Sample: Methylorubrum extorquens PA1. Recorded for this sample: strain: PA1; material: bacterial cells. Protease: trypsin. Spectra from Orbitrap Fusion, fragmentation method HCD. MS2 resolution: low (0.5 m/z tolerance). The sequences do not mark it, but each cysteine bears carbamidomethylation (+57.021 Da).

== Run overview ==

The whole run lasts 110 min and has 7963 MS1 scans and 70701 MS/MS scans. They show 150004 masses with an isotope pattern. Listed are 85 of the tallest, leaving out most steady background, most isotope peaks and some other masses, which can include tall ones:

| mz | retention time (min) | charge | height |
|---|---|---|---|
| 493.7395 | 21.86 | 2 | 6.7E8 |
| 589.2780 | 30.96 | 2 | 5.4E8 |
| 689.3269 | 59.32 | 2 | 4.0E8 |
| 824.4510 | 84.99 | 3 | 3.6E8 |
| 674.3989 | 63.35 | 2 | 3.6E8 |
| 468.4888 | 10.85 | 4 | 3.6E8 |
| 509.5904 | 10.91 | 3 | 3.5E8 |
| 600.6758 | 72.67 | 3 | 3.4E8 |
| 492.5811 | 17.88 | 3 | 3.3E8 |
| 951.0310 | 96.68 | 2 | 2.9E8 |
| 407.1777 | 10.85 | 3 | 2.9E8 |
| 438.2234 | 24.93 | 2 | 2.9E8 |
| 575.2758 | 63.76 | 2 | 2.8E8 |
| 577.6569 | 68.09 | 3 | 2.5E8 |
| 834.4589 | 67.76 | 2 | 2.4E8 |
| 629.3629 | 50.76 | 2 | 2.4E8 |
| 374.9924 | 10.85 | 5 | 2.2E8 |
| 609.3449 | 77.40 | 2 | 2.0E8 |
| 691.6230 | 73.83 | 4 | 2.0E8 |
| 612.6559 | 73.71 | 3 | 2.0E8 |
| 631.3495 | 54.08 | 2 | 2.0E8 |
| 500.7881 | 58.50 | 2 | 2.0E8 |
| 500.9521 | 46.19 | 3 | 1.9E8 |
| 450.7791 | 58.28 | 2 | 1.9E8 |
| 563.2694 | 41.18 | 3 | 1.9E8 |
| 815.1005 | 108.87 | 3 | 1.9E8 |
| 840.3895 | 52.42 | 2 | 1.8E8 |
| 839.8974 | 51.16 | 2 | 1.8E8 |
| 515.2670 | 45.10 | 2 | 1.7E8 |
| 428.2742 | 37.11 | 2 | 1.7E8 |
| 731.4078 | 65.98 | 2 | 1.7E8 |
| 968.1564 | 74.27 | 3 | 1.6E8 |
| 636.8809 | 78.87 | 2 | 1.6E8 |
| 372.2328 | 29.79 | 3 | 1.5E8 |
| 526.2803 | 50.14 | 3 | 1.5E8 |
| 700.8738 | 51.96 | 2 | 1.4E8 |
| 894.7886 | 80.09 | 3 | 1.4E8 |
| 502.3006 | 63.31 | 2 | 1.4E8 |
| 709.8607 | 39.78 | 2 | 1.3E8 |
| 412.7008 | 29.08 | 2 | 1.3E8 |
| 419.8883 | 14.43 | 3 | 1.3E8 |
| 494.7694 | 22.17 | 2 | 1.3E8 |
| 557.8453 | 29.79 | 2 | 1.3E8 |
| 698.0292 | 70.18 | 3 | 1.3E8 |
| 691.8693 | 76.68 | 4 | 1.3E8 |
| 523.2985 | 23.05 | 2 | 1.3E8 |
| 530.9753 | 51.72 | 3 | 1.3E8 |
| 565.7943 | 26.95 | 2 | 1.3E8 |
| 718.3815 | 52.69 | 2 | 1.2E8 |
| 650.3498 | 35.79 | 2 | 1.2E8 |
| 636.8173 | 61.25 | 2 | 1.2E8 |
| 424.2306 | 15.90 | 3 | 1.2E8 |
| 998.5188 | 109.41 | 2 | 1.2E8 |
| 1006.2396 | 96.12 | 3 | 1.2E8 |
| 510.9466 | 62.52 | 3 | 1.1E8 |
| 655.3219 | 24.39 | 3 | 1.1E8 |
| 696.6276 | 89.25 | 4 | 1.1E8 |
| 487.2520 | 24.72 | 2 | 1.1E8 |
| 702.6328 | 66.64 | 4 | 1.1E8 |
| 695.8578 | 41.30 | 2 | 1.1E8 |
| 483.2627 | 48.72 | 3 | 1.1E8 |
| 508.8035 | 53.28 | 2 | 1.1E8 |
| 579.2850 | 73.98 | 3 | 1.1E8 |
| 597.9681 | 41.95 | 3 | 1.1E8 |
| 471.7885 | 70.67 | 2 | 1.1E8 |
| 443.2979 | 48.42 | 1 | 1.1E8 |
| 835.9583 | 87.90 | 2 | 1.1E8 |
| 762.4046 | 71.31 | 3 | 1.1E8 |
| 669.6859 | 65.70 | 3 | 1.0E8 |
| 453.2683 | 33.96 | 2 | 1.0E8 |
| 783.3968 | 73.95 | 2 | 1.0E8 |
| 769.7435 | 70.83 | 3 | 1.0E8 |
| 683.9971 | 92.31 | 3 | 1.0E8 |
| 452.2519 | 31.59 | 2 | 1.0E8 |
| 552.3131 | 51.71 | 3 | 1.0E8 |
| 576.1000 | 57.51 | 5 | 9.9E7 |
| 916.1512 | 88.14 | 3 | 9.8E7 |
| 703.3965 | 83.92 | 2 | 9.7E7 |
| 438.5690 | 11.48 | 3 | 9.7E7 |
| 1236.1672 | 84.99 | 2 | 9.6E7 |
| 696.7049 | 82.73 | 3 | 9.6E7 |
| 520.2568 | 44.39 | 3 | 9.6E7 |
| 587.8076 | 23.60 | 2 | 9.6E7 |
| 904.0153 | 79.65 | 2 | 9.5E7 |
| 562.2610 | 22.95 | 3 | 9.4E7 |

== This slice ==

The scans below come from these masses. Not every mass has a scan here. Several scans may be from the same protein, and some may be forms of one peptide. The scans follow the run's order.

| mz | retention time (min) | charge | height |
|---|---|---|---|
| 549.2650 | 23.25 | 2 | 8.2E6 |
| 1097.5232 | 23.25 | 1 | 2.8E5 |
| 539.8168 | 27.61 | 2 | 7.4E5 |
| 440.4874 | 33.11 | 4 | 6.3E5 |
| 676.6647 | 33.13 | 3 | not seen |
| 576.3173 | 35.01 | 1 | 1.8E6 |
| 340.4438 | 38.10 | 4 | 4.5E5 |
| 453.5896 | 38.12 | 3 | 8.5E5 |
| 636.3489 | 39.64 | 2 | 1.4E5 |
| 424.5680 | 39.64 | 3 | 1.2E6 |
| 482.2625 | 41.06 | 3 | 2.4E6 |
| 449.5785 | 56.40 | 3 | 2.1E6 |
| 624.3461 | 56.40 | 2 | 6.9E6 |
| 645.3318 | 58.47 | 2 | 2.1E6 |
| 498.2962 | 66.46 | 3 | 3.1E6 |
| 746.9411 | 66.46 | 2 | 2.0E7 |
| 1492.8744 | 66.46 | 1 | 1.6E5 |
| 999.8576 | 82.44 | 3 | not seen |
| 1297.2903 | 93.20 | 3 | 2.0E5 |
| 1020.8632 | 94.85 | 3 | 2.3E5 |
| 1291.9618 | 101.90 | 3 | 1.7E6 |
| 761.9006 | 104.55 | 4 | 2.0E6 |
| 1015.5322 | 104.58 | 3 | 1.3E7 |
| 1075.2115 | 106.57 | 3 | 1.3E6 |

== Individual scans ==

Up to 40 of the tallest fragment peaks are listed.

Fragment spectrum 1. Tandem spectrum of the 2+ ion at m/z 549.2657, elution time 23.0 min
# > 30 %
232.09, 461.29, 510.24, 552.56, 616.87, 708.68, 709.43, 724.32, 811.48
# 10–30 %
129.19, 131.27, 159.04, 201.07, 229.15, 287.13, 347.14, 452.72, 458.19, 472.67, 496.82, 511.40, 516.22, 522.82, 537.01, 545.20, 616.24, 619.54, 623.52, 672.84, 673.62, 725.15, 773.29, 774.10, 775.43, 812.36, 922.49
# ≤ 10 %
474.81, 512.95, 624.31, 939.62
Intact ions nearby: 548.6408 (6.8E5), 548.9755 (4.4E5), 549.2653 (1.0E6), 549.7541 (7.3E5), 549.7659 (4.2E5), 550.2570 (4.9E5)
Best candidate: SAQSTLYDGR
ID confidence: very strong
Annotated peaks: b2 at 159.04 | y2 at 232.09 | b3 at 287.13 | y3 at 347.14 | b5-NH3 at 458.19 | y9-H2O²⁺ at 496.82 | y4 at 510.24 | y4 M+1 at 511.40 | y6 at 724.32 | y6 M+1 at 725.15 | y7 at 811.48 | y7 M+1 at 812.36

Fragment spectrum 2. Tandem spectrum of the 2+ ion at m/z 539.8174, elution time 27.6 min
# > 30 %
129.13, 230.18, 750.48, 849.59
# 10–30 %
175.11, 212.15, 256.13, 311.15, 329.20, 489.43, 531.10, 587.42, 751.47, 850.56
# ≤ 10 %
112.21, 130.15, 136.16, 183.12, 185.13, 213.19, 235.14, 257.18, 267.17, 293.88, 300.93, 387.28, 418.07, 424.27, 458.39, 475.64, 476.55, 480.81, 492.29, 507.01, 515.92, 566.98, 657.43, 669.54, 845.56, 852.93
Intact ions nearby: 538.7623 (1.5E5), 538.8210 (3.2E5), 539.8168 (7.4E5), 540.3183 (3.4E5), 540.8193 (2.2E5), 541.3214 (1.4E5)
Best candidate: TKVYEAIVR
ID confidence: very strong
Annotated peaks: immonium Y at 136.16 | y1 at 175.11 | b2-H2O at 212.15 | b2 at 230.18 | y2-H2O at 256.13 | b3-H2O or b5²⁺ at 311.15 | b3 at 329.20 | y3 at 387.28 | y4 at 458.39 | y8²⁺ at 489.43 | b4 at 492.29 | prec-H2O²⁺ at 531.10 | y5 at 587.42 | y6 at 750.48 | y6 M+1 at 751.47 | y7 at 849.59 | y7 M+1 at 850.56

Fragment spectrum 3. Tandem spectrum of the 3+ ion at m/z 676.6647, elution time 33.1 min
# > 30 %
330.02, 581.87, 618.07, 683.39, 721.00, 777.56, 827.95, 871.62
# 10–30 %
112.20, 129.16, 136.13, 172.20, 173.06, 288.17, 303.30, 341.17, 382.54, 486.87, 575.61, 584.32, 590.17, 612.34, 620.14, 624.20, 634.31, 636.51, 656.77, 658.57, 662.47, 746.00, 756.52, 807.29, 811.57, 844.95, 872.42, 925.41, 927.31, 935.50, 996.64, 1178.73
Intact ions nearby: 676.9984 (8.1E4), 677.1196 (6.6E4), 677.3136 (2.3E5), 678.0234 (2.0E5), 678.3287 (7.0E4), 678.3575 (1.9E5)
Best candidate: SAQSTLYDGRTGEPFDRK
ID confidence: strong
Annotated peaks: y1-H2O at 129.16 | immonium Y at 136.13 | y2 at 303.30 | y10²⁺ at 581.87 | y16³⁺ at 624.20 | y5 at 662.47 | y12²⁺ at 721.00 | y13²⁺ at 777.56 | y14²⁺ at 827.95 | y15²⁺ at 871.62 | y16²⁺ at 935.50

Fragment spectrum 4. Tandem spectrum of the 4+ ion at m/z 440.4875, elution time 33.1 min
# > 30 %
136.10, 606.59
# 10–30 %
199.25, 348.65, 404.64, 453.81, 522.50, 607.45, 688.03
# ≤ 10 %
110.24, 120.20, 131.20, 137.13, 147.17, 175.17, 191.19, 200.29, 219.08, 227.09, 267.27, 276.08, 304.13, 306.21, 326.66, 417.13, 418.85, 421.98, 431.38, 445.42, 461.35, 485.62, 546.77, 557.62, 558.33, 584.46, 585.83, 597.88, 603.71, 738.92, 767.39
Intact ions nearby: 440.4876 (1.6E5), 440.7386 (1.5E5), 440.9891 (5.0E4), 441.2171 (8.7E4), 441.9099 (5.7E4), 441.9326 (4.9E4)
Best candidate: IIGTYPAHPFRETTR
ID confidence: very strong
Annotated peaks: immonium H at 110.24 | immonium F at 120.20 | immonium Y at 136.10 | y1 at 175.17 | a2 at 199.25 | b2 at 227.09 | y2 at 276.08 | y8³⁺ at 348.65 | y10³⁺ at 404.64 | y7²⁺ at 453.81 | y8²⁺ at 522.50 | y9²⁺ at 557.62 | y10²⁺ at 606.59 | y11²⁺ at 688.03

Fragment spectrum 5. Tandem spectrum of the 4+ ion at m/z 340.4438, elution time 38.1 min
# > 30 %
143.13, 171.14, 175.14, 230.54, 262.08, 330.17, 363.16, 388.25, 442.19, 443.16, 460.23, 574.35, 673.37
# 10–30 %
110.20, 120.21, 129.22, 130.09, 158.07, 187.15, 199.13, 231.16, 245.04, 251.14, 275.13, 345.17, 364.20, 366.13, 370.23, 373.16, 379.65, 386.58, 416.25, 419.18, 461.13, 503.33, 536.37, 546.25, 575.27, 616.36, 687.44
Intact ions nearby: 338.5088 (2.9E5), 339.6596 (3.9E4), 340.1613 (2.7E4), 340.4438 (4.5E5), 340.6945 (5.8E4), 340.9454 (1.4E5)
Best candidate: VADIHHLIPTSR
ID confidence: very strong
Annotated peaks: immonium H at 110.20 | a2 at 143.13 | y1-NH3 at 158.07 | b2 at 171.14 | y1 at 175.14 | y2 at 262.08 | y3-H2O at 345.17 | y3 at 363.16 | y3 M+1 at 364.20 | y4 at 460.23 | y4 M+1 at 461.13 | b5 at 536.37 | b6 at 673.37

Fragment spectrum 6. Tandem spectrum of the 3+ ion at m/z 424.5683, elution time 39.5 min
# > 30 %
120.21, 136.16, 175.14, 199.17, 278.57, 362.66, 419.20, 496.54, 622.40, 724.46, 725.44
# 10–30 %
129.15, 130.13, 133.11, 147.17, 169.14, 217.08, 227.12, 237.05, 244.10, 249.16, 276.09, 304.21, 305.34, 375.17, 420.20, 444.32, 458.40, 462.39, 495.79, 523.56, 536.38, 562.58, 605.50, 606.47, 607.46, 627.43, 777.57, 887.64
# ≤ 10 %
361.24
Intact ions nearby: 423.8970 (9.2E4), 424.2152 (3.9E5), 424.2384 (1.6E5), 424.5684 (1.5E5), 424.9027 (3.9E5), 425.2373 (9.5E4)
Relative to scan 4, this peptide measures about 487.24 Da lighter. Recurring here: scan 4's b2 and y1. Moved by the same mass, divided by the ion's charge: scan 4's y8²⁺ to 278.57 (y4²⁺ here), y10²⁺ to 362.66 (y6²⁺ here), y11²⁺ to 444.32 (y7²⁺ here).
Best candidate: IIGTYPAHPFR
ID confidence: very strong
Annotated peaks: immonium F at 120.21 | immonium Y at 136.16 | y1 at 175.14 | a2 at 199.17 | b2 at 227.12 | y4²⁺ at 278.57 | y2-H2O at 304.21 | y6²⁺ at 362.66 | y3 at 419.20 | y3 M+1 at 420.20 | y7²⁺ at 444.32 | y9²⁺ at 523.56 | y5 at 627.43 | y6 at 724.46 | y6 M+1 at 725.44 | y7 at 887.64

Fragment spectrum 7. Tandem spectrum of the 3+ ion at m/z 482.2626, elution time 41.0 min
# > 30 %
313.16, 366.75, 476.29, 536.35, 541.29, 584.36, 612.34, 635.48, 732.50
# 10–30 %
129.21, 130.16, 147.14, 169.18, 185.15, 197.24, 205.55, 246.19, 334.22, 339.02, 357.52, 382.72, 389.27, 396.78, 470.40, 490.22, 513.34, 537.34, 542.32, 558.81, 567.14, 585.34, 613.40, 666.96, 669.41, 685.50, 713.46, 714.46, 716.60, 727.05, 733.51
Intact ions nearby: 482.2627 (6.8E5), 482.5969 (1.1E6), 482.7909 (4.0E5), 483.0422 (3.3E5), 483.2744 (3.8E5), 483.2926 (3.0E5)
Best candidate: RGVPMATPVFNGAK
ID confidence: very strong
Annotated peaks: y1 at 147.14 | b3 at 313.16 | b7²⁺ at 357.52 | y7²⁺ at 366.75 | y4 at 389.27 | b8-H2O²⁺ at 396.78 | prec-H2O³⁺ at 476.29 | a5 at 513.34 | y5 at 536.35 | y5 M+1 at 537.34 | b5 at 541.29 | b5 M+1 at 542.32 | y11²⁺ at 567.14 | a6 at 584.36 | b6 at 612.34 | b6 M+1 at 613.40 | y6 at 635.48 | b7 at 713.46 | b7 M+1 at 714.46 | y7 at 732.50 | y7 M+1 at 733.51

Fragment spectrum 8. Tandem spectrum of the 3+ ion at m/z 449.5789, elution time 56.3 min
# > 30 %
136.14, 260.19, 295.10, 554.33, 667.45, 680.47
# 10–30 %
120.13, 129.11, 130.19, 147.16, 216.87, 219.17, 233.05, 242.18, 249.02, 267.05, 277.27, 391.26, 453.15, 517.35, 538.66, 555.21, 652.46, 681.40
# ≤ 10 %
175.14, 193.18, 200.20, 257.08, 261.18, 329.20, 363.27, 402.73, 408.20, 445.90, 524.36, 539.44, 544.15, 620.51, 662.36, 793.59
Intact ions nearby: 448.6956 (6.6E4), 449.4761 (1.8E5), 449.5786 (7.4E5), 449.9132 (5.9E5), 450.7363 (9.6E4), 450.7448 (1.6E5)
Best candidate: KVTMGYIYMLK
ID confidence: very strong
Annotated peaks: y1-H2O at 129.11 | immonium Y at 136.14 | y1 at 147.16 | a2 at 200.20 | y2-H2O at 242.18 | y2 at 260.19 | b3 at 329.20 | y3 at 391.26 | b5 at 517.35 | b9²⁺ at 544.15 | y4 at 554.33 | y4 M+1 at 555.21 | b6-H2O at 662.36 | y5 at 667.45 | b6 at 680.47 | b6 M+1 at 681.40 | b7 at 793.59

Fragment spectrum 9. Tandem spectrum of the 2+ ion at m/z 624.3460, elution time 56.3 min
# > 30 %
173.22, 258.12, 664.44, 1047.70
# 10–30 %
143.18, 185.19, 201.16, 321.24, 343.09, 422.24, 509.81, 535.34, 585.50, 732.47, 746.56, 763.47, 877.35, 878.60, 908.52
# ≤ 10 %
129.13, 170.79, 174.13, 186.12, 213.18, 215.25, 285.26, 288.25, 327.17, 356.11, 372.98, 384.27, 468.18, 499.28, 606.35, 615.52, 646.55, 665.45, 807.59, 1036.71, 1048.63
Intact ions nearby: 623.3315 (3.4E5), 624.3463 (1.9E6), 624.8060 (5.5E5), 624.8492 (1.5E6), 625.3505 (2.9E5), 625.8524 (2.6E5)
Best candidate: SLGLNVELTSSK
ID confidence: very strong
Annotated peaks: y1-H2O at 129.13 | a2 at 173.22 | b2 at 201.16 | b3 at 258.12 | y3 at 321.24 | y4 at 422.24 | b5-NH3 at 468.18 | y5 at 535.34 | prec-H2O²⁺ at 615.52 | y6 at 664.44 | y6 M+1 at 665.45 | y7 at 763.47 | y8 at 877.35 | y10 at 1047.70 | y10 M+1 at 1048.63

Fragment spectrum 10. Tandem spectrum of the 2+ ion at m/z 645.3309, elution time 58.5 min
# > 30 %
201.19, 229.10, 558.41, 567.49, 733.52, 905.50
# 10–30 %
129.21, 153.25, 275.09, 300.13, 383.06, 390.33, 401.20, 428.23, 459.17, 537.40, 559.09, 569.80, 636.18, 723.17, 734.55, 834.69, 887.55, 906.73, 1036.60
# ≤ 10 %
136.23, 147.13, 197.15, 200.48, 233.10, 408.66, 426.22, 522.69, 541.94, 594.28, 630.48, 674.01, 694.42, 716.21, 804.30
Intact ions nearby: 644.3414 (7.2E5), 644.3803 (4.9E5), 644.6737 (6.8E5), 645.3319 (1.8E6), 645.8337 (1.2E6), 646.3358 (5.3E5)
Best candidate: GVPMATPVFN(deam)GAK
ID confidence: very strong
Annotated peaks: a2 or y1-H2O at 129.21 | y1 at 147.13 | y2-NH3 at 201.19 | y3 at 275.09 | y4 at 390.33 | a5 at 428.23 | y5 at 537.40 | y11-H2O²⁺ at 558.41 | y11²⁺ at 567.49 | y7 at 733.52 | y7 M+1 at 734.55 | y8 at 834.69 | y9-H2O at 887.55 | y9 at 905.50 | y10 at 1036.60

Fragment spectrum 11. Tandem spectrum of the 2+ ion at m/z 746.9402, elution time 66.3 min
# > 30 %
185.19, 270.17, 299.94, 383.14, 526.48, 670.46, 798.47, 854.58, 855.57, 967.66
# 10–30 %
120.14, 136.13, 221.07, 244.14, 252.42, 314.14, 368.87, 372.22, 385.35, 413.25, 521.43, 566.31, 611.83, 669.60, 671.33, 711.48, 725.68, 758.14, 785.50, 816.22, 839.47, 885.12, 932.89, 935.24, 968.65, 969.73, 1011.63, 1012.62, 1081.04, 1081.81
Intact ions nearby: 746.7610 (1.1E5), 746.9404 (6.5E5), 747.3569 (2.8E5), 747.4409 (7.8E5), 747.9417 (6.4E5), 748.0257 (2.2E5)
Best candidate: LAEVLIGQSPIAGPK
ID confidence: very strong
Annotated peaks: b2 at 185.19 | y2 at 244.14 | b3 at 314.14 | y4 at 372.22 | a4 at 385.35 | b4 at 413.25 | b5 at 526.48 | y7 at 669.60 | y9 at 854.58 | y10 at 967.66

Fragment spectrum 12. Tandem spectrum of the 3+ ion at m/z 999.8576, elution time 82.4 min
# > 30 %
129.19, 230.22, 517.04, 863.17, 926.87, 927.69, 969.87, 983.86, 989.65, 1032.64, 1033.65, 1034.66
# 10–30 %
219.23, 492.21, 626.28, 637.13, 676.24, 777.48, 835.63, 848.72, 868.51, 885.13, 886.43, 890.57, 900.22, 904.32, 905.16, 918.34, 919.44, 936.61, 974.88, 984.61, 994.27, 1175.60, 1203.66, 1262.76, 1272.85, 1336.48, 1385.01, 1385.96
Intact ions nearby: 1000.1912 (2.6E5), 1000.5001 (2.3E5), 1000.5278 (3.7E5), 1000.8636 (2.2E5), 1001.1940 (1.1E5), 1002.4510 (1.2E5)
Best candidate: TKVYEAIVRGDDTFEAGIPESFNVLVK
ID confidence: strong
Annotated peaks: y1-H2O at 129.19 | b2 at 230.22 | b4 at 492.21 | y9²⁺ at 517.04 | a7 at 777.48 | b15²⁺ at 863.17 | b8-H2O at 886.43 | y24³⁺ at 890.57 | b8 at 904.32 | b17²⁺ at 926.87 | y18²⁺ at 969.87 | b18-H2O²⁺ or b18-NH3²⁺ at 974.88 | b18²⁺ at 983.86 | prec-H2O³⁺ at 994.27 | y9 at 1032.64 | y9 M+1 at 1033.65 | y25²⁺ at 1385.01

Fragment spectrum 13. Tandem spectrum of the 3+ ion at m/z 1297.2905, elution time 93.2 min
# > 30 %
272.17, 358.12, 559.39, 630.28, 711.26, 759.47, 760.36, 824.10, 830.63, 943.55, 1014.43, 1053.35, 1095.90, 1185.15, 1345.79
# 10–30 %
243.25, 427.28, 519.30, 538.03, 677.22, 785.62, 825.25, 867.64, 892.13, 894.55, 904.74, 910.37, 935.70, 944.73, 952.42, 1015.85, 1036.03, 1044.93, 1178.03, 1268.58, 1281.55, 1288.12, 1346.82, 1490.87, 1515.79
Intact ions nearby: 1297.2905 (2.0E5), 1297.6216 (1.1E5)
Best candidate: NQDIAPLRAEM(ox)EAIYSPSELEGLSDEALAEAGNNVR with an M+1 precursor
ID confidence: strong
Annotated peaks: b2 at 243.25 | b3 at 358.12 | y5 at 559.39 | y6 at 630.28 | y7 at 759.47 | y8 at 830.63 | b16²⁺ at 910.37 | y9 at 943.55 | y10 at 1014.43 | y20²⁺ at 1036.03 | y33³⁺ at 1178.03 | y13 at 1345.79 | y13 M+1 at 1346.82 | y15 at 1515.79

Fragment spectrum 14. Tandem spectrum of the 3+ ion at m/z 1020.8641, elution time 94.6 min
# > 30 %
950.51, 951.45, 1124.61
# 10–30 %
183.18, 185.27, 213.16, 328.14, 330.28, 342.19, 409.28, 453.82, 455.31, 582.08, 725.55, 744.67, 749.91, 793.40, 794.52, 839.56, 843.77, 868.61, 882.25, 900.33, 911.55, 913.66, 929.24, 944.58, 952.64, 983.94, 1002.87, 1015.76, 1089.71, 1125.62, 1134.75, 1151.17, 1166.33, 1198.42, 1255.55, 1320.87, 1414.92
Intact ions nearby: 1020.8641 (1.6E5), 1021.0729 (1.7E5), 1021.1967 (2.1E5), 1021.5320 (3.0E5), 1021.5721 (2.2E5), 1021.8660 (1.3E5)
Best candidate: IVPIEDM(ox)PFLEDGTHADIVLNPLGVPSR
ID confidence: strong
Annotated peaks: a2 at 185.27 | b2 at 213.16 | y3-NH3 at 342.19 | y7 at 725.55 | y14²⁺ at 744.67 | y21³⁺ at 749.91 | y8 at 839.56 | b8 at 911.55 | y26³⁺ at 950.51 | y23²⁺ at 1255.55

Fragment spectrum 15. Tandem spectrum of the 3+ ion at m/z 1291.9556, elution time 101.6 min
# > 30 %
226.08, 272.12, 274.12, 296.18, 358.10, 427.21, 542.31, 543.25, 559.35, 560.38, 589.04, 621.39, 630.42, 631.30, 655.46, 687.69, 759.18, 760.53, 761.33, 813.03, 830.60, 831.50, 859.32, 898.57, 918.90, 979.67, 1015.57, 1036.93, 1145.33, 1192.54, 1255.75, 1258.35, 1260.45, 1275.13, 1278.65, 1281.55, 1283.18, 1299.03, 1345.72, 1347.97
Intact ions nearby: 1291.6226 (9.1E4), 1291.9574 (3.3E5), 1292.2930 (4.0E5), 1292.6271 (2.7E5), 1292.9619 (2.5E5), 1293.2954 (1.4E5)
Best candidate: NQDIAPLRAEMEAIYSPSELEGLSDEALAEAGNN(deam)VR
ID confidence: moderate
Other contenders: NQDIAPLRAEMEAIYSPSELEGLSDEALAEAGN(deam)NVR (very weak)
Positional isomers that this scan does not fully resolve.
Annotated peaks for the leading candidate: y2 at 274.12 | b3 at 358.10 | b5 at 542.31 | y7 at 760.53 | y8 at 831.50 | b9 at 979.67 | y10 at 1015.57 | y20²⁺ at 1036.93

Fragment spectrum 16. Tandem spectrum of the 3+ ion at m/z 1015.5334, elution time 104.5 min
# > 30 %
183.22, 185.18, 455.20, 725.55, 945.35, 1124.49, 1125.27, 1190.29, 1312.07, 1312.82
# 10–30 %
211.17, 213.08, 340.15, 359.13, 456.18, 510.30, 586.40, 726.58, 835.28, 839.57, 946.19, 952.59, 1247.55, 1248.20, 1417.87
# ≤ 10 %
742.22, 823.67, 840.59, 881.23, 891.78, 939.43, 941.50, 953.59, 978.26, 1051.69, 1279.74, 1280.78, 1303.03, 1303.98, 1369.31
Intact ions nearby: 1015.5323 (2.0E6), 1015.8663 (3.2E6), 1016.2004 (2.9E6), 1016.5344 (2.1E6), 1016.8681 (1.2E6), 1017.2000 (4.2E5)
Against scan 14, the neutral mass is about 15.99 Da lighter. The peaks in common include that scan's b2, y7 and y8. Moved by the same mass, divided by the ion's charge: that scan's y23²⁺ to 1247.55.
Best candidate: IVPIEDMPFLEDGTHADIVLNPLGVPSR
ID confidence: strong
Annotated peaks: a2 at 185.18 | b2 at 213.08 | y3 at 359.13 | y7 at 725.55 | y7 M+1 at 726.58 | y16²⁺ at 823.67 | y8 at 839.57 | y8 M+1 at 840.59 | y17²⁺ at 881.23 | y18²⁺ at 945.35 | y9 at 952.59 | y9 M+1 at 953.59 | y27³⁺ at 978.26 | y10 at 1051.69 | y21²⁺ at 1124.49 | y23²⁺ at 1247.55 | y12 at 1279.74 | y12 M+1 at 1280.78 | y24²⁺ at 1312.07

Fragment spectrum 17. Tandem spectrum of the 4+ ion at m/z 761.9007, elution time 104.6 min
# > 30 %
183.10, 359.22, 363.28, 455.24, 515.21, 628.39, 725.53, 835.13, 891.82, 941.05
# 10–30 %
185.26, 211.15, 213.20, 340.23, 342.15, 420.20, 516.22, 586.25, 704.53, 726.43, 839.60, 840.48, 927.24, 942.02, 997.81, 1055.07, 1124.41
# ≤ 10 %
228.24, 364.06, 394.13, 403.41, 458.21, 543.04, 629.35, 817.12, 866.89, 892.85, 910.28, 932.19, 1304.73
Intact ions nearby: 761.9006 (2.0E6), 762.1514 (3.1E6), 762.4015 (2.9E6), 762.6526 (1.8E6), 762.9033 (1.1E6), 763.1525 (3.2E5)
Same neutral mass as scan 16, at another charge and at about the same time. Shared peaks include scan 16's b2, y3, y7 and y21²⁺.
Best candidate: IVPIEDMPFLEDGTHADIVLNPLGVPSR
ID confidence: strong
Annotated peaks: a2 at 185.26 | b2 at 213.20 | y3-NH3 at 342.15 | y3 at 359.22 | y7²⁺ at 363.28 | y8²⁺ at 420.20 | y4 at 458.21 | y5 at 515.21 | y5 M+1 at 516.22 | y6 at 628.39 | y6 M+1 at 629.35 | y7 at 725.53 | y7 M+1 at 726.43 | b17-H2O²⁺ at 932.19 | b17²⁺ at 941.05 | b18²⁺ at 997.81 | y21²⁺ at 1124.41

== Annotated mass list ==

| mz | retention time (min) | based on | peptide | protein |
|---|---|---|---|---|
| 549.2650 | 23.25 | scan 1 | SAQSTLYDGR | rpoB |
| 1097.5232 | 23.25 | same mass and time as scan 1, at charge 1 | SAQSTLYDGR | rpoB |
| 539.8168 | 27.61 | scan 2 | TKVYEAIVR | rpoB |
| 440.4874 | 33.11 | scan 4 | IIGTYPAHPFRETTR | prephenate dehydratase (A0A2N9AZJ7) |
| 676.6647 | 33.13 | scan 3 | SAQSTLYDGRTGEPFDRK | rpoB |
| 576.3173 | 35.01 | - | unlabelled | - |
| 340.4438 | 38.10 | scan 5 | VADIHHLIPTSR | prephenate dehydratase (A0A2N9AZJ7) |
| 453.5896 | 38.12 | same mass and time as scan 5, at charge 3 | VADIHHLIPTSR | prephenate dehydratase (A0A2N9AZJ7) |
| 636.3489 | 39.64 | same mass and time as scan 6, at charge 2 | IIGTYPAHPFR | prephenate dehydratase (A0A2N9AZJ7) |
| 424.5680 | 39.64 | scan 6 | IIGTYPAHPFR | prephenate dehydratase (A0A2N9AZJ7) |
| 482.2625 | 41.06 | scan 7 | RGVPMATPVFNGAK | rpoB |
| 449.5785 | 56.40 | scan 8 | KVTMGYIYMLK | rpoB |
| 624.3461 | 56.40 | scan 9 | SLGLNVELTSSK | rpoB |
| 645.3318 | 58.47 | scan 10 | GVPMATPVFN(deam)GAK | rpoB |
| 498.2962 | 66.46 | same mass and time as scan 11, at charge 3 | LAEVLIGQSPIAGPK | rpoB |
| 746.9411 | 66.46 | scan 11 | LAEVLIGQSPIAGPK | rpoB |
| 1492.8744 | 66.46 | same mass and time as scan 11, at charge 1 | LAEVLIGQSPIAGPK | rpoB |
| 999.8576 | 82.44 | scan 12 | TKVYEAIVRGDDTFEAGIPESFNVLVK | rpoB |
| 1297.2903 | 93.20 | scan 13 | NQDIAPLRAEM(ox)EAIYSPSELEGLSDEALAEAGNNVR with an M+1 precursor | rpoB |
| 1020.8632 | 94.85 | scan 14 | IVPIEDM(ox)PFLEDGTHADIVLNPLGVPSR | rpoB |
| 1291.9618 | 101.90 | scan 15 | NQDIAPLRAEMEAIYSPSELEGLSDEALAEAGNN(deam)VR (site uncertain) | rpoB |
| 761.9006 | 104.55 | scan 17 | IVPIEDMPFLEDGTHADIVLNPLGVPSR | rpoB |
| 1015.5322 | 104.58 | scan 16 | IVPIEDMPFLEDGTHADIVLNPLGVPSR | rpoB |
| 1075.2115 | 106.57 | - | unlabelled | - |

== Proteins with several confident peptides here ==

- Scans 1, 2, 3, 7, 8, 9, 10, 11, 12, 13, 14, 15, 16 and 17: 11 peptides of DNA-directed RNA polymerase subunit beta (rpoB, A9W8N8, Methylorubrum extorquens). These scans cover residues 982-996, 1099-1126, 1158-1207, 1223-1250, 1318-1344 and 1348-1359 of its 1376 residues.
- Scans 4, 5 and 6: 3 peptides of prephenate dehydratase (TK0001_6182, A0A2N9AZJ7, Methylorubrum extorquens). These scans cover residues 62-73 and 267-281 of its 285 residues.